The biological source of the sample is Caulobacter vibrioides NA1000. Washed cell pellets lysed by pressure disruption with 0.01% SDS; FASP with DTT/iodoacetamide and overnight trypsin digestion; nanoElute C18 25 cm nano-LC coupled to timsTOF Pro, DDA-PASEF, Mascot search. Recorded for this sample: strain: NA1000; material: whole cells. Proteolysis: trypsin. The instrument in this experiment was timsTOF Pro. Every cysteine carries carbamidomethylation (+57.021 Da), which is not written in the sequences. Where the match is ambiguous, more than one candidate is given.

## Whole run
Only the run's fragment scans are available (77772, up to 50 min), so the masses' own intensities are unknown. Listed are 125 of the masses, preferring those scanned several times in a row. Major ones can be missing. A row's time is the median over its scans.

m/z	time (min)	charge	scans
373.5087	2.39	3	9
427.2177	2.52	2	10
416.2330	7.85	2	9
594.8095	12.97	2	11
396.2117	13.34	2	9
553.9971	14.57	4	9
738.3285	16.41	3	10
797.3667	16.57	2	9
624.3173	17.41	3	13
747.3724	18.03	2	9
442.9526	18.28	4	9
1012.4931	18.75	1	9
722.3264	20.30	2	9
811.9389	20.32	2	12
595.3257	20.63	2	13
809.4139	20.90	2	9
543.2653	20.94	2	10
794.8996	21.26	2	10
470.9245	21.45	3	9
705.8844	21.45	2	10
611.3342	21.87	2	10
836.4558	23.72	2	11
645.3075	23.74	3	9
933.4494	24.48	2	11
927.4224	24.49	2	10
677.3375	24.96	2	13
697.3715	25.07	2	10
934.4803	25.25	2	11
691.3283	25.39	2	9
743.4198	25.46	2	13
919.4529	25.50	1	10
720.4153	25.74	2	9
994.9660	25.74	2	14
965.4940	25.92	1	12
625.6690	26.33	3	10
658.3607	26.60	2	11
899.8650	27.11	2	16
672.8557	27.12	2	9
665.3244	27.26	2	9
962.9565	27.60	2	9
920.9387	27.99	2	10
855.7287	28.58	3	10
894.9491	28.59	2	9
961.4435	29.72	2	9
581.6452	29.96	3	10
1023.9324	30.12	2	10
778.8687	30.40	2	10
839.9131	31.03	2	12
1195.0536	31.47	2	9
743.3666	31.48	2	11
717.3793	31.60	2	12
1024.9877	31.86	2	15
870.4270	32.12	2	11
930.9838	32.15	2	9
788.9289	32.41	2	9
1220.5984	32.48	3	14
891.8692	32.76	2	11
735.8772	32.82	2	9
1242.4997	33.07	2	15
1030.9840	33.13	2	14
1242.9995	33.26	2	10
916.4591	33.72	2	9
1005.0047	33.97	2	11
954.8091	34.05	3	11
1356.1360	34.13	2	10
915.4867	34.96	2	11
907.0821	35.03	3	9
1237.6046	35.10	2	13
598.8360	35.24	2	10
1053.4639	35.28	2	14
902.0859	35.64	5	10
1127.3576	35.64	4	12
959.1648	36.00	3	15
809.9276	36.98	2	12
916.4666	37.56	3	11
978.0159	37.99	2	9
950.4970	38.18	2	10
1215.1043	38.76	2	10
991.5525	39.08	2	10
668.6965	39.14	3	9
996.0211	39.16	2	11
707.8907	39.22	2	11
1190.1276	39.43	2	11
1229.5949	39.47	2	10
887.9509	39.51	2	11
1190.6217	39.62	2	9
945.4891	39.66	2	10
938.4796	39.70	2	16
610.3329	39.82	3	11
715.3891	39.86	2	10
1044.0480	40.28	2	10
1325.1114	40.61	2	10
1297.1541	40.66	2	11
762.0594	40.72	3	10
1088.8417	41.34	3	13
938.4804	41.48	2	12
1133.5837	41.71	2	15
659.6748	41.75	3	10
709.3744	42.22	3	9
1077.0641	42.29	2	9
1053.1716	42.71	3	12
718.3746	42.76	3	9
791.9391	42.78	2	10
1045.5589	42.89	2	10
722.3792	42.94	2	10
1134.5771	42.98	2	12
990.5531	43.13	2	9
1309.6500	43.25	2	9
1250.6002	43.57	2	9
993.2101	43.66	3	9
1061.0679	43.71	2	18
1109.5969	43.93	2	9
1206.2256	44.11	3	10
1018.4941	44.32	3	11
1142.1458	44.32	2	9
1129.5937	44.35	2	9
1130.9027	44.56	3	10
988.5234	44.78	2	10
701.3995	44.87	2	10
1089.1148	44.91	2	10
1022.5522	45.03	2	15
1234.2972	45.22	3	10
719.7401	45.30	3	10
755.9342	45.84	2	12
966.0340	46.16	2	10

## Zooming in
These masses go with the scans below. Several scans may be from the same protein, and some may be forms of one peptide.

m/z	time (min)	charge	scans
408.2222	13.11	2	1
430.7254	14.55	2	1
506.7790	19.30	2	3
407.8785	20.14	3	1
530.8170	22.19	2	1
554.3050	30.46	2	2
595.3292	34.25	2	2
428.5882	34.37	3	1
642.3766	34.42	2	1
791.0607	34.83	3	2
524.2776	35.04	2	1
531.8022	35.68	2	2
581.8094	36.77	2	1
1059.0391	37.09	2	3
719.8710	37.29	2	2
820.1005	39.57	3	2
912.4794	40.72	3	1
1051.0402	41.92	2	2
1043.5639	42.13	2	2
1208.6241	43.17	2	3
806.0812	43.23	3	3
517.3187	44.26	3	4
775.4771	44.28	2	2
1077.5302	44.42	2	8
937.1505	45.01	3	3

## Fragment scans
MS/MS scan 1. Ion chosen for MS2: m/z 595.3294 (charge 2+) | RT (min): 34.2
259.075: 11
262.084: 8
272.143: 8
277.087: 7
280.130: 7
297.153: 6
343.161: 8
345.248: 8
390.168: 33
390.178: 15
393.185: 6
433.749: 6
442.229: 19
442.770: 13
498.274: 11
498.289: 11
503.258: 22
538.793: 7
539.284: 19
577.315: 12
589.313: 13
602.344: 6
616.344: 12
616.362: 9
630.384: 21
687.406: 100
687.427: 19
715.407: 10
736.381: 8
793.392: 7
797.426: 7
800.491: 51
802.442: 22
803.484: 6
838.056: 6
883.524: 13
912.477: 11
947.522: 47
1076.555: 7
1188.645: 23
Rank 1: IEM[Oxidation]LGGDLVVK
How sure: near certain, 99%
Close rivals: none close
Ion assignments:
259.075: 11 = int(EM[Oxidation]-H2O)
262.084: 8 = n/a
272.143: 8 = n/a
277.087: 7 = int(EM[Oxidation])
280.130: 7 = n/a
297.153: 6 = n/a
343.161: 8 = int(LGGD)
345.248: 8 = y3
390.168: 33 = b3
390.178: 15 = n/a
393.185: 6 = n/a
433.749: 6 = n/a
442.229: 19 = n/a
442.770: 13 = n/a
498.274: 11 = n/a
498.289: 11 = n/a
503.258: 22 = b4
538.793: 7 = y10++
539.284: 19 = n/a
577.315: 12 = n/a
589.313: 13 = n/a
602.344: 6 = n/a
616.344: 12 = n/a
616.362: 9 = n/a
630.384: 21 = y6
687.406: 100 = y7
687.427: 19 = n/a
715.407: 10 = n/a
736.381: 8 = n/a
793.392: 7 = n/a
797.426: 7 = n/a
800.491: 51 = y8
802.442: 22 = n/a
803.484: 6 = n/a
838.056: 6 = n/a
883.524: 13 = y9-CH4SO
912.477: 11 = n/a
947.522: 47 = y9
1076.555: 7 = y10
1188.645: 23 = n/a

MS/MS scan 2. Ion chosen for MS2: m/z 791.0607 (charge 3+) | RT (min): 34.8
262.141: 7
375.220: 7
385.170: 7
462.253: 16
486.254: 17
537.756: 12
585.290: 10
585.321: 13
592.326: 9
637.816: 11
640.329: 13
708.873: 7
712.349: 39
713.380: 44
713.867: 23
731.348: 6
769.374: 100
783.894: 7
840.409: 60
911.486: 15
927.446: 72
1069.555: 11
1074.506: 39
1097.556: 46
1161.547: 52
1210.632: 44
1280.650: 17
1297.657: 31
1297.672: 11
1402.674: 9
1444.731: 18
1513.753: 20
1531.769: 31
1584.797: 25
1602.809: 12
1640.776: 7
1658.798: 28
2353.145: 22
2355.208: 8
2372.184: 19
Rank 1: VKVEEQPTGELSFSAGYSSIDK
How sure: near certain, 99%
Close rivals: none close
Ion assignments:
262.141: 7 = y2
375.220: 7 = y3
385.170: 7 = int(PTGE)
462.253: 16 = y4
486.254: 17 = int(KVEE)
537.756: 12 = y10++
585.290: 10 = int(PTGELS)
585.321: 13 = b5
592.326: 9 = n/a
637.816: 11 = y12++
640.329: 13 = b12-H2O++
708.873: 7 = n/a
712.349: 39 = y6
713.380: 44 = b6
713.867: 23 = b13-H2O++
731.348: 6 = n/a
769.374: 100 = y7
783.894: 7 = n/a
840.409: 60 = y8
911.486: 15 = b8
927.446: 72 = y9
1069.555: 11 = a10
1074.506: 39 = y10
1097.556: 46 = b10
1161.547: 52 = y11
1210.632: 44 = b11
1280.650: 17 = b12-NH3
1297.657: 31 = b12
1297.672: 11 = n/a
1402.674: 9 = n/a
1444.731: 18 = b13
1513.753: 20 = b14-H2O
1531.769: 31 = b14
1584.797: 25 = b15-H2O
1602.809: 12 = b15
1640.776: 7 = y16-H2O
1658.798: 28 = y16
2353.145: 22 = n/a
2355.208: 8 = n/a
2372.184: 19 = n/a

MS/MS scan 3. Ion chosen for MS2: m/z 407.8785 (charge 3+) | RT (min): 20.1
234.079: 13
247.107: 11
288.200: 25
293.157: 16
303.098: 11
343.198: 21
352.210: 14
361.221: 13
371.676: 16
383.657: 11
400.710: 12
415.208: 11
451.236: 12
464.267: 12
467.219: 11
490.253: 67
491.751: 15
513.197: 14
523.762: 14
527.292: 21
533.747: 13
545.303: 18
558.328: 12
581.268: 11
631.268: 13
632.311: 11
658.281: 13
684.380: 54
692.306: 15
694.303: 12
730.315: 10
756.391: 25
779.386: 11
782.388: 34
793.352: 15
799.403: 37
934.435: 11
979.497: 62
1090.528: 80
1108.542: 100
Rank 1: IEYDREQLR
How sure: very likely, 95%
Close rivals: none close
Ion assignments:
234.079: 13 = n/a
247.107: 11 = n/a
288.200: 25 = y2
293.157: 16 = n/a
303.098: 11 = n/a
343.198: 21 = n/a
352.210: 14 = n/a
361.221: 13 = n/a
371.676: 16 = n/a
383.657: 11 = n/a
400.710: 12 = n/a
415.208: 11 = n/a
451.236: 12 = n/a
464.267: 12 = n/a
467.219: 11 = n/a
490.253: 67 = y7++
491.751: 15 = n/a
513.197: 14 = n/a
523.762: 14 = n/a
527.292: 21 = y4-H2O
533.747: 13 = n/a
545.303: 18 = y4
558.328: 12 = n/a
581.268: 11 = n/a
631.268: 13 = n/a
632.311: 11 = n/a
658.281: 13 = n/a
684.380: 54 = y5-NH3
692.306: 15 = n/a
694.303: 12 = n/a
730.315: 10 = n/a
756.391: 25 = n/a
779.386: 11 = n/a
782.388: 34 = n/a
793.352: 15 = n/a
799.403: 37 = y6-NH3
934.435: 11 = b7
979.497: 62 = y7
1090.528: 80 = y8-H2O
1108.542: 100 = y8

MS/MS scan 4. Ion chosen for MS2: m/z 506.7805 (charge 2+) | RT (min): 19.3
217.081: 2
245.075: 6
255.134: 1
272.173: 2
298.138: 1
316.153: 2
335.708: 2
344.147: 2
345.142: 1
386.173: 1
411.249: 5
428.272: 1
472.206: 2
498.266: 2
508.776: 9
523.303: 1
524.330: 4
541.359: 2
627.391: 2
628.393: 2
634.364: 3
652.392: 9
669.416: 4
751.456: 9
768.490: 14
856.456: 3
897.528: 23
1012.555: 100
Rank 1: DEVQIRPR
How sure: near certain, 99%
Close rivals: none close
Ion assignments:
217.081: 2 = a2
245.075: 6 = b2
255.134: 1 = n/a
272.173: 2 = y2
298.138: 1 = n/a
316.153: 2 = a3
335.708: 2 = n/a
344.147: 2 = b3
345.142: 1 = n/a
386.173: 1 = n/a
411.249: 5 = y3-NH3
428.272: 1 = y3
472.206: 2 = b4
498.266: 2 = precursor-NH3++
508.776: 9 = n/a
523.303: 1 = n/a
524.330: 4 = y4-NH3
541.359: 2 = y4
627.391: 2 = n/a
628.393: 2 = n/a
634.364: 3 = n/a
652.392: 9 = y5-NH3
669.416: 4 = y5
751.456: 9 = y6-NH3
768.490: 14 = y6
856.456: 3 = n/a
897.528: 23 = y7
1012.555: 100 = precursor

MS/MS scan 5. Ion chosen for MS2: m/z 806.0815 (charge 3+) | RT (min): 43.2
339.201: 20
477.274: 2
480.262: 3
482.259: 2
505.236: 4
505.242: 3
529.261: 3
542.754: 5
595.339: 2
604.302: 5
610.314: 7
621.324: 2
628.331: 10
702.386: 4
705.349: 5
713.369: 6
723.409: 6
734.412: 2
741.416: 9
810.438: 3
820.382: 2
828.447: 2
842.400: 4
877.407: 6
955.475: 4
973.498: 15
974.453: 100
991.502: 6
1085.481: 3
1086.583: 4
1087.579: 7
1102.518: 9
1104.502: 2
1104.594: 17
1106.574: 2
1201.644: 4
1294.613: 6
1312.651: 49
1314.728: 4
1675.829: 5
Rank 1: IEQGTVLSYLPIQPGDTVDSQR
How sure: near certain, 99%
Close rivals: none close
Ion assignments:
339.201: 20 = int(PIQ)
477.274: 2 = int(LSYL)
480.262: 3 = n/a
482.259: 2 = n/a
505.236: 4 = y4
505.242: 3 = n/a
529.261: 3 = b5
542.754: 5 = y10-H2O++
595.339: 2 = n/a
604.302: 5 = y5
610.314: 7 = b6-H2O
621.324: 2 = n/a
628.331: 10 = b6
702.386: 4 = n/a
705.349: 5 = y6
713.369: 6 = y13++
723.409: 6 = b7-H2O
734.412: 2 = n/a
741.416: 9 = b7
810.438: 3 = b8-H2O
820.382: 2 = y7
828.447: 2 = b8
842.400: 4 = n/a
877.407: 6 = y8
955.475: 4 = n/a
973.498: 15 = b9-H2O
974.453: 100 = y9
991.502: 6 = b9
1085.481: 3 = y10-NH3
1086.583: 4 = b10-H2O
1087.579: 7 = n/a
1102.518: 9 = y10
1104.502: 2 = n/a
1104.594: 17 = b10
1106.574: 2 = n/a
1201.644: 4 = b11
1294.613: 6 = n/a
1312.651: 49 = y12
1314.728: 4 = b12
1675.829: 5 = y15

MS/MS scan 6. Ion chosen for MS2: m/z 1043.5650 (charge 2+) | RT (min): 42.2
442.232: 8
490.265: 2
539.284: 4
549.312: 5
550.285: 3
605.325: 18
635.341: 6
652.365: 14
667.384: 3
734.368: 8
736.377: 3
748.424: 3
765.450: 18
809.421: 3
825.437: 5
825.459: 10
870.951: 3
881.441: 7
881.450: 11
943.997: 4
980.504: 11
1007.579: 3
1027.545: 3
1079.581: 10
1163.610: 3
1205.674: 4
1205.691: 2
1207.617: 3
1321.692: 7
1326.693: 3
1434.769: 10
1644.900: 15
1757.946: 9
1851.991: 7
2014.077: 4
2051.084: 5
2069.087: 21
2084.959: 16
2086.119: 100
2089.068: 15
Rank 1: VVENPIINQVVFEGNSSLK
How sure: near certain, 99%
Close rivals: none close
Ion assignments:
442.232: 8 = b4
490.265: 2 = n/a
539.284: 4 = b5
549.312: 5 = n/a
550.285: 3 = n/a
605.325: 18 = y6
635.341: 6 = b6-NH3
652.365: 14 = b6
667.384: 3 = n/a
734.368: 8 = y7
736.377: 3 = n/a
748.424: 3 = b7-NH3
765.450: 18 = b7
809.421: 3 = n/a
825.437: 5 = n/a
825.459: 10 = n/a
870.951: 3 = n/a
881.441: 7 = y8
881.450: 11 = n/a
943.997: 4 = n/a
980.504: 11 = y9
1007.579: 3 = n/a
1027.545: 3 = n/a
1079.581: 10 = y10
1163.610: 3 = n/a
1205.674: 4 = n/a
1205.691: 2 = b11
1207.617: 3 = y11
1321.692: 7 = y12
1326.693: 3 = n/a
1434.769: 10 = y13
1644.900: 15 = y15
1757.946: 9 = n/a
1851.991: 7 = n/a
2014.077: 4 = n/a
2051.084: 5 = n/a
2069.087: 21 = n/a
2084.959: 16 = n/a
2086.119: 100 = precursor
2089.068: 15 = n/a

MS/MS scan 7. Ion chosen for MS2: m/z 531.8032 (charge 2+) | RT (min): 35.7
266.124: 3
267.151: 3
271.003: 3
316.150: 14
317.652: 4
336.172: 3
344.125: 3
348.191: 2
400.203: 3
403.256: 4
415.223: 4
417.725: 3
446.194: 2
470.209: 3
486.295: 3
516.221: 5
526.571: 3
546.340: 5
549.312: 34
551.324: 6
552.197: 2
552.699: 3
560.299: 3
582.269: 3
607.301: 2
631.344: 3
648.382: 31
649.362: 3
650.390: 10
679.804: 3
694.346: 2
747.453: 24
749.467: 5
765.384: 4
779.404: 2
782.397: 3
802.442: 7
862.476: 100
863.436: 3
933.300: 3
Rank 1: TVDVVFQVR
How sure: near certain, 99%
Close rivals: none close
Ion assignments:
266.124: 3 = n/a
267.151: 3 = n/a
271.003: 3 = n/a
316.150: 14 = b3
317.652: 4 = n/a
336.172: 3 = n/a
344.125: 3 = n/a
348.191: 2 = n/a
400.203: 3 = n/a
403.256: 4 = n/a
415.223: 4 = b4
417.725: 3 = n/a
446.194: 2 = n/a
470.209: 3 = n/a
486.295: 3 = n/a
516.221: 5 = n/a
526.571: 3 = n/a
546.340: 5 = n/a
549.312: 34 = y4
551.324: 6 = n/a
552.197: 2 = n/a
552.699: 3 = n/a
560.299: 3 = n/a
582.269: 3 = n/a
607.301: 2 = n/a
631.344: 3 = n/a
648.382: 31 = y5
649.362: 3 = n/a
650.390: 10 = n/a
679.804: 3 = n/a
694.346: 2 = n/a
747.453: 24 = y6
749.467: 5 = n/a
765.384: 4 = n/a
779.404: 2 = n/a
782.397: 3 = n/a
802.442: 7 = n/a
862.476: 100 = y7
863.436: 3 = n/a
933.300: 3 = n/a

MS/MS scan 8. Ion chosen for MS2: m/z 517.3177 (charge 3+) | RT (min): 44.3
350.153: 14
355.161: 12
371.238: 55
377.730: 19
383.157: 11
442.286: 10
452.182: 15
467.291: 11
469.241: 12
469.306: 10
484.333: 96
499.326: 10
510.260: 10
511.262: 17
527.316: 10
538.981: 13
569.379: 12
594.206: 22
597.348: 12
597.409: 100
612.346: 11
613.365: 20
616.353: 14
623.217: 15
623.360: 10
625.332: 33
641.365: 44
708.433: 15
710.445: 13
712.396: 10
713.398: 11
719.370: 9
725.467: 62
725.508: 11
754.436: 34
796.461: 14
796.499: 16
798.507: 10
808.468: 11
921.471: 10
Rank 1: KLDGNLLAQILPVR
How sure: very likely, 90%
Close rivals: none close
Ion assignments:
350.153: 14 = n/a
355.161: 12 = n/a
371.238: 55 = y3
377.730: 19 = b7++
383.157: 11 = n/a
442.286: 10 = n/a
452.182: 15 = n/a
467.291: 11 = y4-NH3
469.241: 12 = n/a
469.306: 10 = n/a
484.333: 96 = y4
499.326: 10 = n/a
510.260: 10 = b5-H2O
511.262: 17 = n/a
527.316: 10 = n/a
538.981: 13 = n/a
569.379: 12 = n/a
594.206: 22 = n/a
597.348: 12 = n/a
597.409: 100 = y5
612.346: 11 = n/a
613.365: 20 = a6
616.353: 14 = n/a
623.217: 15 = n/a
623.360: 10 = b6-H2O
625.332: 33 = n/a
641.365: 44 = b6
708.433: 15 = y6-NH3
710.445: 13 = n/a
712.396: 10 = n/a
713.398: 11 = n/a
719.370: 9 = n/a
725.467: 62 = y6
725.508: 11 = n/a
754.436: 34 = b7
796.461: 14 = n/a
796.499: 16 = y7
798.507: 10 = n/a
808.468: 11 = b8-NH3
921.471: 10 = n/a

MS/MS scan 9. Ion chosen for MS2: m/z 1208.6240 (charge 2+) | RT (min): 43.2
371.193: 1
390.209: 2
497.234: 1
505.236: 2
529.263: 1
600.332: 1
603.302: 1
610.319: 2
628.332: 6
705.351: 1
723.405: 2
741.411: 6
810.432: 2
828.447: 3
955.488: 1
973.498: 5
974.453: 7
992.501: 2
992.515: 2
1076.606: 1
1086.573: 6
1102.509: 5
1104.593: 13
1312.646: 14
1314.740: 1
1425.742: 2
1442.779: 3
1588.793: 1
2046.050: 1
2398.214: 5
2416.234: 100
The same neutral mass as scan 5, at another charge and at about the same time. The peaks in common include that scan's b8, b10, b12, y4, y6, y9, y10 and y12.
Rank 1: IEQGTVLSYLPIQPGDTVDSQR
How sure: near certain, 99%
Close rivals: none close
Ion assignments:
371.193: 1 = b3
390.209: 2 = y3
497.234: 1 = n/a
505.236: 2 = y4
529.263: 1 = b5
600.332: 1 = a6
603.302: 1 = n/a
610.319: 2 = b6-H2O
628.332: 6 = b6
705.351: 1 = y6
723.405: 2 = b7-H2O
741.411: 6 = b7
810.432: 2 = b8-H2O
828.447: 3 = b8
955.488: 1 = n/a
973.498: 5 = b9-H2O
974.453: 7 = y9
992.501: 2 = n/a
992.515: 2 = n/a
1076.606: 1 = n/a
1086.573: 6 = b10-H2O
1102.509: 5 = y10
1104.593: 13 = b10
1312.646: 14 = y12
1314.740: 1 = b12
1425.742: 2 = y13
1442.779: 3 = b13
1588.793: 1 = y14
2046.050: 1 = y19
2398.214: 5 = n/a
2416.234: 100 = precursor

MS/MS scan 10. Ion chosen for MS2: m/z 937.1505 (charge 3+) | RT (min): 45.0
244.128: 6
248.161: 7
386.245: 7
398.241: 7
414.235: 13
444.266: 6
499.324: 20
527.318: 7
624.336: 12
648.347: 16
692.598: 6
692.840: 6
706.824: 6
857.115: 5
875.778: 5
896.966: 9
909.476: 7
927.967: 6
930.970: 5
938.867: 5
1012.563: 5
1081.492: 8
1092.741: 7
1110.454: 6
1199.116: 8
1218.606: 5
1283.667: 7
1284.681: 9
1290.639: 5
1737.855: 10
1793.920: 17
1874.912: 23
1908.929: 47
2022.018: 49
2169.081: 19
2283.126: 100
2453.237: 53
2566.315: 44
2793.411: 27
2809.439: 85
Rank 1: SGVLGINFLGNAEYSDNDLRDVIVTK
How sure: very likely, 90%
Close rivals: none close
Ion assignments:
244.128: 6 = b3
248.161: 7 = y2
386.245: 7 = n/a
398.241: 7 = int(LGIN)
414.235: 13 = b5
444.266: 6 = n/a
499.324: 20 = a6
527.318: 7 = b6
624.336: 12 = b7-NH3
648.347: 16 = n/a
692.598: 6 = n/a
692.840: 6 = n/a
706.824: 6 = n/a
857.115: 5 = n/a
875.778: 5 = n/a
896.966: 9 = n/a
909.476: 7 = n/a
927.967: 6 = n/a
930.970: 5 = n/a
938.867: 5 = n/a
1012.563: 5 = n/a
1081.492: 8 = n/a
1092.741: 7 = n/a
1110.454: 6 = n/a
1199.116: 8 = n/a
1218.606: 5 = y22-NH3++
1283.667: 7 = y23++
1284.681: 9 = n/a
1290.639: 5 = n/a
1737.855: 10 = y15
1793.920: 17 = n/a
1874.912: 23 = n/a
1908.929: 47 = y17
2022.018: 49 = y18
2169.081: 19 = y19
2283.126: 100 = y20
2453.237: 53 = y22
2566.315: 44 = y23
2793.411: 27 = n/a
2809.439: 85 = precursor

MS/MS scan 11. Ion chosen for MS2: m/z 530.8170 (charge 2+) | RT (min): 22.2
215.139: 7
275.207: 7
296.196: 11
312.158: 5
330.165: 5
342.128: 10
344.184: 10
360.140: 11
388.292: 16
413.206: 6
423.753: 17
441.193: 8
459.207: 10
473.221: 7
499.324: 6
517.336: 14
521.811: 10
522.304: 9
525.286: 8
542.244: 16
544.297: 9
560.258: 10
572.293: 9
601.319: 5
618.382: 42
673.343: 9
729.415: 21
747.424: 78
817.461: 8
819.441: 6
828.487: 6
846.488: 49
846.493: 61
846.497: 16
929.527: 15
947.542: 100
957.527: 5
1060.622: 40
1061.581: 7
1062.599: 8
Rank 1: ITVETELKK
How sure: near certain, 99%
Close rivals: none close
Ion assignments:
215.139: 7 = b2
275.207: 7 = y2
296.196: 11 = b3-H2O
312.158: 5 = int(TVE-H2O)
330.165: 5 = int(TVE)
342.128: 10 = int(ETE-H2O)
344.184: 10 = int(TEL)
360.140: 11 = int(ETE)
388.292: 16 = y3
413.206: 6 = n/a
423.753: 17 = y7++
441.193: 8 = n/a
459.207: 10 = int(VETE)
473.221: 7 = int(ETEL)
499.324: 6 = y4-H2O
517.336: 14 = y4
521.811: 10 = precursor-H2O++
522.304: 9 = precursor-NH3++
525.286: 8 = n/a
542.244: 16 = n/a
544.297: 9 = b5
560.258: 10 = n/a
572.293: 9 = n/a
601.319: 5 = n/a
618.382: 42 = y5
673.343: 9 = b6
729.415: 21 = y6-H2O
747.424: 78 = y6
817.461: 8 = n/a
819.441: 6 = n/a
828.487: 6 = y7-H2O
846.488: 49 = n/a
846.493: 61 = y7
846.497: 16 = n/a
929.527: 15 = y8-H2O
947.542: 100 = y8
957.527: 5 = n/a
1060.622: 40 = precursor
1061.581: 7 = n/a
1062.599: 8 = n/a

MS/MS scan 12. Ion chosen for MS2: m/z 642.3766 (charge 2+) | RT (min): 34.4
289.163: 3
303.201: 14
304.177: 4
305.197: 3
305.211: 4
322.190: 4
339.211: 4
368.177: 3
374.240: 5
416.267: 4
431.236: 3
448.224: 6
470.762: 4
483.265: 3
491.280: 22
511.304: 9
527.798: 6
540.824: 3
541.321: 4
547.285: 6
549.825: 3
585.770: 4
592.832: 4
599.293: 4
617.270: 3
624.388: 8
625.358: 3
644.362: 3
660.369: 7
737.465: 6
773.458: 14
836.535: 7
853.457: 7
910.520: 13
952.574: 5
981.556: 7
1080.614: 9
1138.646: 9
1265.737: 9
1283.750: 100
Rank 1: KGFDVLIHAVGK
How sure: near certain, 99%
Close rivals: none close
Ion assignments:
289.163: 3 = n/a
303.201: 14 = y3
304.177: 4 = y6-NH3++
305.197: 3 = a3
305.211: 4 = n/a
322.190: 4 = int(IHA)
339.211: 4 = n/a
368.177: 3 = n/a
374.240: 5 = y4
416.267: 4 = n/a
431.236: 3 = n/a
448.224: 6 = b4
470.762: 4 = n/a
483.265: 3 = n/a
491.280: 22 = b9++
511.304: 9 = y5
527.798: 6 = n/a
540.824: 3 = b10++
541.321: 4 = b10++ 13C
547.285: 6 = b5
549.825: 3 = y10++
585.770: 4 = n/a
592.832: 4 = n/a
599.293: 4 = n/a
617.270: 3 = n/a
624.388: 8 = y6
625.358: 3 = n/a
644.362: 3 = n/a
660.369: 7 = b6
737.465: 6 = y7
773.458: 14 = b7
836.535: 7 = y8
853.457: 7 = n/a
910.520: 13 = b8
952.574: 5 = n/a
981.556: 7 = b9
1080.614: 9 = b10
1138.646: 9 = y11-NH3
1265.737: 9 = n/a
1283.750: 100 = precursor

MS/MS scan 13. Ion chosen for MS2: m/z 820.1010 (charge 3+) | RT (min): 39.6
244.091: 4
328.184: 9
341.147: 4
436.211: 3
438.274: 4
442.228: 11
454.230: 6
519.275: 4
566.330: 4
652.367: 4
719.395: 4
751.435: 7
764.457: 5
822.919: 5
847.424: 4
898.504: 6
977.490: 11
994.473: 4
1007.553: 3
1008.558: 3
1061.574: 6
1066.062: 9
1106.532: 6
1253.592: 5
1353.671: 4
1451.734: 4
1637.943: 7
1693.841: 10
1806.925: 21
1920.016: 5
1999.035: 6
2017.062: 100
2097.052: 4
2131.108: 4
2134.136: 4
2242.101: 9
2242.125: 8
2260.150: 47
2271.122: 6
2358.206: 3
Against scan 6, the neutral mass is about 372.17 Da heavier. Recurring here: scan 6's b4 and b6. Moved by the same mass: that scan's y6 to 977.49 (y9 here), y7 to 1106.53 (y10 here), y8 to 1253.59 (y11 here), y10 to 1451.73 (y13 here), y12 to 1693.84 (y15 here).
Rank 1: VVENPIINQVVFEGNSSLKEDK
How sure: near certain, 99%
Close rivals: none close
Ion assignments:
244.091: 4 = int(EN)
328.184: 9 = b3
341.147: 4 = int(ENP)
436.211: 3 = n/a
438.274: 4 = int(NPII)
442.228: 11 = b4
454.230: 6 = int(ENPI)
519.275: 4 = y4
566.330: 4 = int(PIINQ)
652.367: 4 = b6
719.395: 4 = y6
751.435: 7 = n/a
764.457: 5 = n/a
822.919: 5 = n/a
847.424: 4 = y15++
898.504: 6 = n/a
977.490: 11 = y9
994.473: 4 = n/a
1007.553: 3 = b9
1008.558: 3 = b9 13C
1061.574: 6 = n/a
1066.062: 9 = y19++
1106.532: 6 = y10
1253.592: 5 = y11
1353.671: 4 = n/a
1451.734: 4 = y13
1637.943: 7 = n/a
1693.841: 10 = y15
1806.925: 21 = y16
1920.016: 5 = y17
1999.035: 6 = y18-H2O
2017.062: 100 = y18
2097.052: 4 = n/a
2131.108: 4 = y19
2134.136: 4 = n/a
2242.101: 9 = n/a
2242.125: 8 = y20-H2O
2260.150: 47 = y20
2271.122: 6 = n/a
2358.206: 3 = n/a

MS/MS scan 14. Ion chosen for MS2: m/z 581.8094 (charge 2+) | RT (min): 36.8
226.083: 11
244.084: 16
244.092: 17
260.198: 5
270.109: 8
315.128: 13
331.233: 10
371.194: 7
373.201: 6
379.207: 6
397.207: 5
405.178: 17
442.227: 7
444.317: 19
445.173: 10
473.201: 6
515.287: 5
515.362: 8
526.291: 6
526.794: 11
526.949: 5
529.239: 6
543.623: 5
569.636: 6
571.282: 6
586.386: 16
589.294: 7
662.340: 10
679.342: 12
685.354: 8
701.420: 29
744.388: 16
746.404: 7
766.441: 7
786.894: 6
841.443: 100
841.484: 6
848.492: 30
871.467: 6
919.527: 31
Rank 1: DQAFDAAIALK
How sure: near certain, 99%
Close rivals: none close
Ion assignments:
226.083: 11 = b2-H2O
244.084: 16 = n/a
244.092: 17 = b2
260.198: 5 = y2
270.109: 8 = n/a
315.128: 13 = b3
331.233: 10 = y3
371.194: 7 = int(DAAI)
373.201: 6 = n/a
379.207: 6 = n/a
397.207: 5 = n/a
405.178: 17 = int(AFDA)
442.227: 7 = n/a
444.317: 19 = y4
445.173: 10 = b4-NH3
473.201: 6 = n/a
515.287: 5 = y10-H2O++
515.362: 8 = y5
526.291: 6 = n/a
526.794: 11 = n/a
526.949: 5 = n/a
529.239: 6 = n/a
543.623: 5 = n/a
569.636: 6 = n/a
571.282: 6 = n/a
586.386: 16 = y6
589.294: 7 = n/a
662.340: 10 = n/a
679.342: 12 = n/a
685.354: 8 = n/a
701.420: 29 = y7
744.388: 16 = n/a
746.404: 7 = n/a
766.441: 7 = n/a
786.894: 6 = n/a
841.443: 100 = n/a
841.484: 6 = n/a
848.492: 30 = y8
871.467: 6 = n/a
919.527: 31 = y9

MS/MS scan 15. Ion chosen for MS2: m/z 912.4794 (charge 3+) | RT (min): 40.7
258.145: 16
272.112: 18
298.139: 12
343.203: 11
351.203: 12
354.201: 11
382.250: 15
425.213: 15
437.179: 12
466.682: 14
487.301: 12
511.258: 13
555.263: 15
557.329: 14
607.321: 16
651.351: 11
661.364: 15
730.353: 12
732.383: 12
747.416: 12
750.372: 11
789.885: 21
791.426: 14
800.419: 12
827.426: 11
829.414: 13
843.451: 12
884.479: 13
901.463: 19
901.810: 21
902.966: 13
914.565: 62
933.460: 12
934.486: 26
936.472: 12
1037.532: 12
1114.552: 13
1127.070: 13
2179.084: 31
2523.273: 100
Rank 1: VISSVAELAPDKNGFAVTYTLEEGPK
How sure: very likely, 90%
Close rivals: none close
Ion assignments:
258.145: 16 = int(SVA)
272.112: 18 = n/a
298.139: 12 = n/a
343.203: 11 = n/a
351.203: 12 = n/a
354.201: 11 = n/a
382.250: 15 = n/a
425.213: 15 = n/a
437.179: 12 = n/a
466.682: 14 = n/a
487.301: 12 = n/a
511.258: 13 = n/a
555.263: 15 = n/a
557.329: 14 = b6
607.321: 16 = n/a
651.351: 11 = n/a
661.364: 15 = n/a
730.353: 12 = n/a
732.383: 12 = n/a
747.416: 12 = n/a
750.372: 11 = n/a
789.885: 21 = n/a
791.426: 14 = b16-H2O++
800.419: 12 = b16++
827.426: 11 = y15++
829.414: 13 = n/a
843.451: 12 = n/a
884.479: 13 = n/a
901.463: 19 = n/a
901.810: 21 = n/a
902.966: 13 = n/a
914.565: 62 = n/a
933.460: 12 = y17++
934.486: 26 = n/a
936.472: 12 = y8
1037.532: 12 = y9
1114.552: 13 = n/a
1127.070: 13 = n/a
2179.084: 31 = y20
2523.273: 100 = y24

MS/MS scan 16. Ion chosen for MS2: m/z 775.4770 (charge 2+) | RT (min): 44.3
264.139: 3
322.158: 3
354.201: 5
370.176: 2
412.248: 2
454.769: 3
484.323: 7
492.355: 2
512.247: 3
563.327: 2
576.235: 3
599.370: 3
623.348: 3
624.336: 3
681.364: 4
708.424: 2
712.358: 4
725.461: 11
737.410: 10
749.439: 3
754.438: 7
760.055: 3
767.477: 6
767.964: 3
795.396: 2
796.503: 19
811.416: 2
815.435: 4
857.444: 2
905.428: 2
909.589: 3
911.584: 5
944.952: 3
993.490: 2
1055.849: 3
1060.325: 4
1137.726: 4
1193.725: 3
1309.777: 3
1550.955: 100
Same neutral mass as scan 8, in a different charge state and at about the same time. The peaks in common include scan 8's b7, y4, y6 and y7.
Rank 1: KLDGNLLAQILPVR
How sure: very likely, 90%
Close rivals: none close
Ion assignments:
264.139: 3 = n/a
322.158: 3 = n/a
354.201: 5 = n/a
370.176: 2 = n/a
412.248: 2 = n/a
454.769: 3 = n/a
484.323: 7 = y4
492.355: 2 = n/a
512.247: 3 = n/a
563.327: 2 = n/a
576.235: 3 = n/a
599.370: 3 = n/a
623.348: 3 = b6-H2O
624.336: 3 = b6-NH3
681.364: 4 = n/a
708.424: 2 = y6-NH3
712.358: 4 = n/a
725.461: 11 = y6
737.410: 10 = b7-NH3
749.439: 3 = n/a
754.438: 7 = b7
760.055: 3 = n/a
767.477: 6 = n/a
767.964: 3 = n/a
795.396: 2 = n/a
796.503: 19 = y7
811.416: 2 = n/a
815.435: 4 = n/a
857.444: 2 = n/a
905.428: 2 = n/a
909.589: 3 = y8
911.584: 5 = n/a
944.952: 3 = n/a
993.490: 2 = n/a
1055.849: 3 = n/a
1060.325: 4 = n/a
1137.726: 4 = n/a
1193.725: 3 = y11
1309.777: 3 = n/a
1550.955: 100 = n/a

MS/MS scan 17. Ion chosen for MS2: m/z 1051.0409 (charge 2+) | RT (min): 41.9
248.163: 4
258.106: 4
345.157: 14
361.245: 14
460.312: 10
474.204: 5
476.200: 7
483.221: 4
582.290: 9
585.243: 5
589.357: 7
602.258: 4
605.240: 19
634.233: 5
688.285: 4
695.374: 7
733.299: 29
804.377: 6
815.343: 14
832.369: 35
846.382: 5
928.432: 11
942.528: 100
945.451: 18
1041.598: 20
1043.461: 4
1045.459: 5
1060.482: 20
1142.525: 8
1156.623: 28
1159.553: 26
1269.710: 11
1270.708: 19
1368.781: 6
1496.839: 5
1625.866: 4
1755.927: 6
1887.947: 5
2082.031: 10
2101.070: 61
Rank 1: VNMMEQVLDVPQQEVITK
How sure: near certain, 99%
Close rivals: none close
Ion assignments:
248.163: 4 = y2
258.106: 4 = n/a
345.157: 14 = b3
361.245: 14 = y3
460.312: 10 = y4
474.204: 5 = n/a
476.200: 7 = b4
483.221: 4 = int(PQQE)
582.290: 9 = int(PQQEV)
585.243: 5 = n/a
589.357: 7 = y5
602.258: 4 = n/a
605.240: 19 = b5
634.233: 5 = n/a
688.285: 4 = n/a
695.374: 7 = int(PQQEVI)
733.299: 29 = b6
804.377: 6 = a7
815.343: 14 = b7-NH3
832.369: 35 = b7
846.382: 5 = n/a
928.432: 11 = b8-NH3
942.528: 100 = y8
945.451: 18 = b8
1041.598: 20 = y9
1043.461: 4 = b9-NH3
1045.459: 5 = n/a
1060.482: 20 = b9
1142.525: 8 = b10-NH3
1156.623: 28 = y10
1159.553: 26 = b10
1269.710: 11 = y11
1270.708: 19 = n/a
1368.781: 6 = y12
1496.839: 5 = y13
1625.866: 4 = y14
1755.927: 6 = n/a
1887.947: 5 = y16
2082.031: 10 = n/a
2101.070: 61 = precursor

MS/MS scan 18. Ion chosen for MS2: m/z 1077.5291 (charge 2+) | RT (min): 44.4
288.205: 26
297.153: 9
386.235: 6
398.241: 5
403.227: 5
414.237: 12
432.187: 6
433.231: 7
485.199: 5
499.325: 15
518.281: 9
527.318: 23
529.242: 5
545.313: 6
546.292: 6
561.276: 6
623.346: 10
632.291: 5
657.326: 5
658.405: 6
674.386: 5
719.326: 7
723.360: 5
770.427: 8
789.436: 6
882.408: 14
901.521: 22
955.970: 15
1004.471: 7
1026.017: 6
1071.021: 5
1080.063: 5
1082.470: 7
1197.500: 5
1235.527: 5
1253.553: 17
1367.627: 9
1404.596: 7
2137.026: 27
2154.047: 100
Against scan 10, this peptide measures about 655.39 Da lighter. Recurring here: that scan's b5 and b6. Shifted by that mass, divided by the ion's charge: that scan's y15 to 1082.47 (y9 here), y17 to 1253.55 (y11 here), y23++ to 955.97 (y17++ here).
Rank 1: SGVLGINFLGNAEYSDNDLR
How sure: near certain, 99%
Close rivals: none close
Ion assignments:
288.205: 26 = y2
297.153: 9 = n/a
386.235: 6 = n/a
398.241: 5 = int(LGIN)
403.227: 5 = y3
414.237: 12 = b5
432.187: 6 = n/a
433.231: 7 = n/a
485.199: 5 = n/a
499.325: 15 = a6
518.281: 9 = n/a
527.318: 23 = b6
529.242: 5 = n/a
545.313: 6 = n/a
546.292: 6 = n/a
561.276: 6 = n/a
623.346: 10 = b7-H2O
632.291: 5 = y5
657.326: 5 = n/a
658.405: 6 = n/a
674.386: 5 = n/a
719.326: 7 = y6
723.360: 5 = n/a
770.427: 8 = b8-H2O
789.436: 6 = n/a
882.408: 14 = y7
901.521: 22 = b9
955.970: 15 = y17++
1004.471: 7 = n/a
1026.017: 6 = n/a
1071.021: 5 = n/a
1080.063: 5 = n/a
1082.470: 7 = y9
1197.500: 5 = n/a
1235.527: 5 = y11-H2O
1253.553: 17 = y11
1367.627: 9 = n/a
1404.596: 7 = n/a
2137.026: 27 = n/a
2154.047: 100 = precursor

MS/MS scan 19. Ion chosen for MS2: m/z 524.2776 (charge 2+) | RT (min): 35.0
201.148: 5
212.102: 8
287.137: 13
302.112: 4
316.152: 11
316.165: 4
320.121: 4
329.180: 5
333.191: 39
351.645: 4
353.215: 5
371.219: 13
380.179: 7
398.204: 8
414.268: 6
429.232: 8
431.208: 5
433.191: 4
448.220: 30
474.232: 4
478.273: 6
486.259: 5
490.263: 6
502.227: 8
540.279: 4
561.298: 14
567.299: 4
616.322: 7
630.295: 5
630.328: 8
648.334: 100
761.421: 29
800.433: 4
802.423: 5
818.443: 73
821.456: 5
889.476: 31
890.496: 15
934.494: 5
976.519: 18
Rank 1: ASAGISIDWK
How sure: near certain, 99%
Close rivals: none close
Ion assignments:
201.148: 5 = n/a
212.102: 8 = b3-H2O
287.137: 13 = b4
302.112: 4 = int(DW)
316.152: 11 = y5-NH3++
316.165: 4 = y2-NH3
320.121: 4 = n/a
329.180: 5 = int(SAGI)
333.191: 39 = y2
351.645: 4 = n/a
353.215: 5 = n/a
371.219: 13 = n/a
380.179: 7 = n/a
398.204: 8 = n/a
414.268: 6 = n/a
429.232: 8 = int(ISID)
431.208: 5 = n/a
433.191: 4 = n/a
448.220: 30 = y3
474.232: 4 = n/a
478.273: 6 = n/a
486.259: 5 = n/a
490.263: 6 = n/a
502.227: 8 = int(SIDW)
540.279: 4 = n/a
561.298: 14 = y4
567.299: 4 = n/a
616.322: 7 = n/a
630.295: 5 = n/a
630.328: 8 = y5-H2O
648.334: 100 = y5
761.421: 29 = y6
800.433: 4 = y7-H2O
802.423: 5 = n/a
818.443: 73 = y7
821.456: 5 = n/a
889.476: 31 = y8
890.496: 15 = n/a
934.494: 5 = n/a
976.519: 18 = y9

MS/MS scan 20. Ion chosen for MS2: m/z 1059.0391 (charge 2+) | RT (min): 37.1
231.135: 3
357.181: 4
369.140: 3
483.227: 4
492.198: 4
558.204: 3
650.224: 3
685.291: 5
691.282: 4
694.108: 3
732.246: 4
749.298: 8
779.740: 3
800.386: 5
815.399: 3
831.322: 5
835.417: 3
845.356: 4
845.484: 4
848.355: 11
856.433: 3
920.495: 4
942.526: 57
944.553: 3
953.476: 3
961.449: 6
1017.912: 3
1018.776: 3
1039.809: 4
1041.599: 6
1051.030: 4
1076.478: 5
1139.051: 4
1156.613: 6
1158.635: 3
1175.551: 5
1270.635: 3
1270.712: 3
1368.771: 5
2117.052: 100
Compared with scan 17, this peptide measures about 16.00 Da heavier. Shared peaks include that scan's y8, y9, y10 and y12. Shifted by that mass: scan 17's b4 to 492.20, b6 to 749.30, b7 to 848.36, b8 to 961.45, b9 to 1076.48.
Rank 1: VNMM[Oxidation]EQVLDVPQQEVITK
How sure: toss-up, 55%
Close rivals: VNM[Oxidation]MEQVLDVPQQEVITK [long shot, 30%]
Ion assignments under the best match:
231.135: 3 = y2-NH3
357.181: 4 = n/a
369.140: 3 = n/a
483.227: 4 = n/a
492.198: 4 = b4
558.204: 3 = n/a
650.224: 3 = n/a
685.291: 5 = n/a
691.282: 4 = n/a
694.108: 3 = n/a
732.246: 4 = n/a
749.298: 8 = b6
779.740: 3 = n/a
800.386: 5 = n/a
815.399: 3 = n/a
831.322: 5 = b7-NH3
835.417: 3 = n/a
845.356: 4 = n/a
845.484: 4 = y7
848.355: 11 = b7
856.433: 3 = n/a
920.495: 4 = n/a
942.526: 57 = y8
944.553: 3 = n/a
953.476: 3 = n/a
961.449: 6 = b8
1017.912: 3 = n/a
1018.776: 3 = n/a
1039.809: 4 = n/a
1041.599: 6 = y9
1051.030: 4 = n/a
1076.478: 5 = b9
1139.051: 4 = n/a
1156.613: 6 = y10
1158.635: 3 = n/a
1175.551: 5 = b10
1270.635: 3 = n/a
1270.712: 3 = n/a
1368.771: 5 = y12
2117.052: 100 = n/a

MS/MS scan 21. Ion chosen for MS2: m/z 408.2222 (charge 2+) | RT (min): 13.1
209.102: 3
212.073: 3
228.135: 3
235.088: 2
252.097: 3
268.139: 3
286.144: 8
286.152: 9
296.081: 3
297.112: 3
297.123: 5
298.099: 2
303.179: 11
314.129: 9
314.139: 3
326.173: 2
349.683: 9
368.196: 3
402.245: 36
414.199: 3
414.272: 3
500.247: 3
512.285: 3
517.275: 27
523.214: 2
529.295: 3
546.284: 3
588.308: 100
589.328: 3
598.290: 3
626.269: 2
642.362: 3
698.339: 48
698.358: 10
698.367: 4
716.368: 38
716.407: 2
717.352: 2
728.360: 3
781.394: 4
Rank 1: VQADVQR
How sure: near certain, 99%
Close rivals: none close
Ion assignments:
209.102: 3 = n/a
212.073: 3 = n/a
228.135: 3 = b2
235.088: 2 = n/a
252.097: 3 = n/a
268.139: 3 = n/a
286.144: 8 = y5-NH3++
286.152: 9 = y2-NH3
296.081: 3 = n/a
297.112: 3 = n/a
297.123: 5 = n/a
298.099: 2 = n/a
303.179: 11 = y2
314.129: 9 = n/a
314.139: 3 = n/a
326.173: 2 = n/a
349.683: 9 = y6-H2O++
368.196: 3 = n/a
402.245: 36 = y3
414.199: 3 = b4
414.272: 3 = n/a
500.247: 3 = y4-NH3
512.285: 3 = n/a
517.275: 27 = y4
523.214: 2 = n/a
529.295: 3 = n/a
546.284: 3 = n/a
588.308: 100 = y5
589.328: 3 = n/a
598.290: 3 = n/a
626.269: 2 = n/a
642.362: 3 = n/a
698.339: 48 = n/a
698.358: 10 = y6-H2O
698.367: 4 = n/a
716.368: 38 = y6
716.407: 2 = n/a
717.352: 2 = n/a
728.360: 3 = n/a
781.394: 4 = n/a

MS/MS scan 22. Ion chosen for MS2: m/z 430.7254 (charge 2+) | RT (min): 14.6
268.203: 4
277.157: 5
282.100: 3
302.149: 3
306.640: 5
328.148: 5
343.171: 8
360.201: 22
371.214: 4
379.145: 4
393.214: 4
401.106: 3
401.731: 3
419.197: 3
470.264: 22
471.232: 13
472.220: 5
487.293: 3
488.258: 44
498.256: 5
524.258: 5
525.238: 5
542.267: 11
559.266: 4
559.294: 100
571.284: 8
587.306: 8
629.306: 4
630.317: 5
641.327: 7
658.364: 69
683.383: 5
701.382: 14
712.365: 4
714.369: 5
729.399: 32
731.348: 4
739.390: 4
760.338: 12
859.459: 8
Rank 1: MAVAQANR
How sure: near certain, 99%
Close rivals: none close
Ion assignments:
268.203: 4 = n/a
277.157: 5 = n/a
282.100: 3 = n/a
302.149: 3 = n/a
306.640: 5 = n/a
328.148: 5 = n/a
343.171: 8 = y3-NH3
360.201: 22 = y3
371.214: 4 = n/a
379.145: 4 = n/a
393.214: 4 = n/a
401.106: 3 = n/a
401.731: 3 = n/a
419.197: 3 = n/a
470.264: 22 = n/a
471.232: 13 = y4-NH3
472.220: 5 = n/a
487.293: 3 = n/a
488.258: 44 = y4
498.256: 5 = n/a
524.258: 5 = n/a
525.238: 5 = n/a
542.267: 11 = y5-NH3
559.266: 4 = n/a
559.294: 100 = y5
571.284: 8 = n/a
587.306: 8 = n/a
629.306: 4 = n/a
630.317: 5 = n/a
641.327: 7 = n/a
658.364: 69 = y6
683.383: 5 = n/a
701.382: 14 = n/a
712.365: 4 = n/a
714.369: 5 = n/a
729.399: 32 = y7
731.348: 4 = n/a
739.390: 4 = n/a
760.338: 12 = n/a
859.459: 8 = n/a

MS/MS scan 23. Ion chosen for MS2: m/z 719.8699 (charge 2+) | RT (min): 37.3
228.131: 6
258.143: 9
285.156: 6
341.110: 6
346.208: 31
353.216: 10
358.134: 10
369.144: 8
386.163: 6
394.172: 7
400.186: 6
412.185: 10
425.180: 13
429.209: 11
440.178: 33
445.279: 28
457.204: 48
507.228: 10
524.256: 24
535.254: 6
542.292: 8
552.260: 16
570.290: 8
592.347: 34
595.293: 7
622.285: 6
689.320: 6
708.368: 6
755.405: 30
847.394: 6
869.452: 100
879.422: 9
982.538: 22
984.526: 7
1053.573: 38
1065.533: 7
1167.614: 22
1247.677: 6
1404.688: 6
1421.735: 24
Rank 1: GDVNAINYFVAQK
How sure: near certain, 99%
Close rivals: none close
Ion assignments:
228.131: 6 = n/a
258.143: 9 = y2-NH3
285.156: 6 = int(VNA)
341.110: 6 = n/a
346.208: 31 = y3
353.216: 10 = n/a
358.134: 10 = n/a
369.144: 8 = b4-NH3
386.163: 6 = b4
394.172: 7 = n/a
400.186: 6 = int(DVNA)
412.185: 10 = n/a
425.180: 13 = int(NYF)
429.209: 11 = a5
440.178: 33 = b5-NH3
445.279: 28 = y4
457.204: 48 = b5
507.228: 10 = n/a
524.256: 24 = n/a
535.254: 6 = n/a
542.292: 8 = a6
552.260: 16 = n/a
570.290: 8 = b6
592.347: 34 = y5
595.293: 7 = n/a
622.285: 6 = n/a
689.320: 6 = n/a
708.368: 6 = n/a
755.405: 30 = y6
847.394: 6 = b8
869.452: 100 = y7
879.422: 9 = n/a
982.538: 22 = y8
984.526: 7 = n/a
1053.573: 38 = y9
1065.533: 7 = n/a
1167.614: 22 = y10
1247.677: 6 = n/a
1404.688: 6 = n/a
1421.735: 24 = n/a

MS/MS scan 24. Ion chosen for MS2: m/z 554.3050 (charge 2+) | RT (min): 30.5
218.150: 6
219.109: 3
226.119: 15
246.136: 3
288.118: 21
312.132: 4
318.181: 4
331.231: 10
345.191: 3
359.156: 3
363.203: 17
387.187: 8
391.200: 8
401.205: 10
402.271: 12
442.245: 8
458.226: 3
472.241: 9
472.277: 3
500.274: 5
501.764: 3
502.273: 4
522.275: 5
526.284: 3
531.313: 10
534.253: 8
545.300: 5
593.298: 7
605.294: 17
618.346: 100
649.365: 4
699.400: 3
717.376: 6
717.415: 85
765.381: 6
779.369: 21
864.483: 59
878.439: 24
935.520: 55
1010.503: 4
Rank 1: ATAFVSEAIAK
How sure: near certain, 99%
Close rivals: none close
Ion assignments:
218.150: 6 = y2
219.109: 3 = n/a
226.119: 15 = b3-H2O
246.136: 3 = n/a
288.118: 21 = int(SEA)
312.132: 4 = n/a
318.181: 4 = int(AFV)
331.231: 10 = y3
345.191: 3 = n/a
359.156: 3 = n/a
363.203: 17 = a4
387.187: 8 = int(VSEA)
391.200: 8 = b4
401.205: 10 = int(SEAI)
402.271: 12 = y4
442.245: 8 = n/a
458.226: 3 = n/a
472.241: 9 = n/a
472.277: 3 = n/a
500.274: 5 = n/a
501.764: 3 = n/a
502.273: 4 = n/a
522.275: 5 = n/a
526.284: 3 = n/a
531.313: 10 = y5
534.253: 8 = n/a
545.300: 5 = precursor-H2O++
593.298: 7 = n/a
605.294: 17 = n/a
618.346: 100 = y6
649.365: 4 = n/a
699.400: 3 = y7-H2O
717.376: 6 = n/a
717.415: 85 = y7
765.381: 6 = n/a
779.369: 21 = n/a
864.483: 59 = y8
878.439: 24 = n/a
935.520: 55 = y9
1010.503: 4 = n/a

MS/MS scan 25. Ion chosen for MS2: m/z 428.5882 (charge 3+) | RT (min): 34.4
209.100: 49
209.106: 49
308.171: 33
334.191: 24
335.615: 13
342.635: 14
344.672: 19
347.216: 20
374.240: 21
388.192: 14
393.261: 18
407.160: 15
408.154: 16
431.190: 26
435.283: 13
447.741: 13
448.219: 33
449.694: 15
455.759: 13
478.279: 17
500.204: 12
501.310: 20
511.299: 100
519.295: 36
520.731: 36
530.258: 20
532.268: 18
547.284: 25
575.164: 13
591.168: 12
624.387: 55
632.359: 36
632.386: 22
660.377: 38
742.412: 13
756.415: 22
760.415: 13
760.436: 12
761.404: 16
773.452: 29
Same neutral mass as scan 12, at another charge and at about the same time. Shared peaks include scan 12's b4, b5, b6, b7, y4, y5 and y6.
Rank 1: KGFDVLIHAVGK
How sure: very likely, 90%
Close rivals: none close
Ion assignments:
209.100: 49 = n/a
209.106: 49 = n/a
308.171: 33 = int(HAV)
334.191: 24 = n/a
335.615: 13 = n/a
342.635: 14 = n/a
344.672: 19 = n/a
347.216: 20 = n/a
374.240: 21 = y4
388.192: 14 = n/a
393.261: 18 = n/a
407.160: 15 = n/a
408.154: 16 = n/a
431.190: 26 = b4-NH3
435.283: 13 = n/a
447.741: 13 = n/a
448.219: 33 = b4
449.694: 15 = n/a
455.759: 13 = b8++
478.279: 17 = n/a
500.204: 12 = n/a
501.310: 20 = n/a
511.299: 100 = y5
519.295: 36 = a5
520.731: 36 = n/a
530.258: 20 = b5-NH3
532.268: 18 = n/a
547.284: 25 = b5
575.164: 13 = n/a
591.168: 12 = n/a
624.387: 55 = y6
632.359: 36 = n/a
632.386: 22 = n/a
660.377: 38 = b6
742.412: 13 = n/a
756.415: 22 = b7-NH3
760.415: 13 = n/a
760.436: 12 = n/a
761.404: 16 = n/a
773.452: 29 = b7

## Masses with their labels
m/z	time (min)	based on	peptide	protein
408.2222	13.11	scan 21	VQADVQR	bamA
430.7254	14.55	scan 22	MAVAQANR	Glycosyltransferase (A0A0H3CEG8)
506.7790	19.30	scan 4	DEVQIRPR	bamA
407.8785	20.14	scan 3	IEYDREQLR	bamA
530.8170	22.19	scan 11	ITVETELKK	bamA
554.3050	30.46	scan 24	ATAFVSEAIAK	Protein QmcA (A0A0H3CDE5)
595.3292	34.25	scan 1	IEM[Oxidation]LGGDLVVK	bamA
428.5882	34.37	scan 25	KGFDVLIHAVGK	Glycosyltransferase (A0A0H3CEG8)
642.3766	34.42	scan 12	KGFDVLIHAVGK	Glycosyltransferase (A0A0H3CEG8)
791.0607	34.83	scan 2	VKVEEQPTGELSFSAGYSSIDK	bamA
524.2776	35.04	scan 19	ASAGISIDWK	bamA
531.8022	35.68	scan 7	TVDVVFQVR	bamA
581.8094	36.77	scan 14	DQAFDAAIALK	DUF924 domain-containing protein (A0A0H3CA39)
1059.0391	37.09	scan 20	VNMM[Oxidation]EQVLDVPQQEVITK (site uncertain)	Protein QmcA (A0A0H3CDE5)
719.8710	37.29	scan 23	GDVNAINYFVAQK	Protein QmcA (A0A0H3CDE5)
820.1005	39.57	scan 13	VVENPIINQVVFEGNSSLKEDK	bamA
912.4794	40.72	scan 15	VISSVAELAPDKNGFAVTYTLEEGPK	bamA
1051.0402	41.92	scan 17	VNMMEQVLDVPQQEVITK	Protein QmcA (A0A0H3CDE5)
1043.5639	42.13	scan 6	VVENPIINQVVFEGNSSLK	bamA
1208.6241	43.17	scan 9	IEQGTVLSYLPIQPGDTVDSQR	bamA
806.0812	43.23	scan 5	IEQGTVLSYLPIQPGDTVDSQR	bamA
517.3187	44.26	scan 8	KLDGNLLAQILPVR	bamA
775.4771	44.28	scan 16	KLDGNLLAQILPVR	bamA
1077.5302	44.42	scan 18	SGVLGINFLGNAEYSDNDLR	bamA
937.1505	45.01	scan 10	SGVLGINFLGNAEYSDNDLRDVIVTK	bamA

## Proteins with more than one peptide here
- Scans 1, 2, 3, 4, 5, 6, 7, 8, 9, 10, 11, 13, 15, 16, 18, 19 and 21: 15 peptides of Outer membrane protein assembly factor BamA (bamA, A0A0H3C9L0). These scans cover residues 55-76, 95-127, 130-137, 145-151, 190-215, 234-242, 255-280, 286-307, 350-358, 431-452 and 744-753 of its 787 residues.
- Scans 12, 22 and 25: 2 peptides of Glycosyltransferase (CCNA_03277, A0A0H3CEG8). These scans cover residues 48-55 and 183-194 of its 349 residues.
- Scans 17, 20, 23 and 24: 3 peptides of Protein QmcA (CCNA_03485, A0A0H3CDE5). These scans cover residues 60-77 and 236-259 of its 324 residues.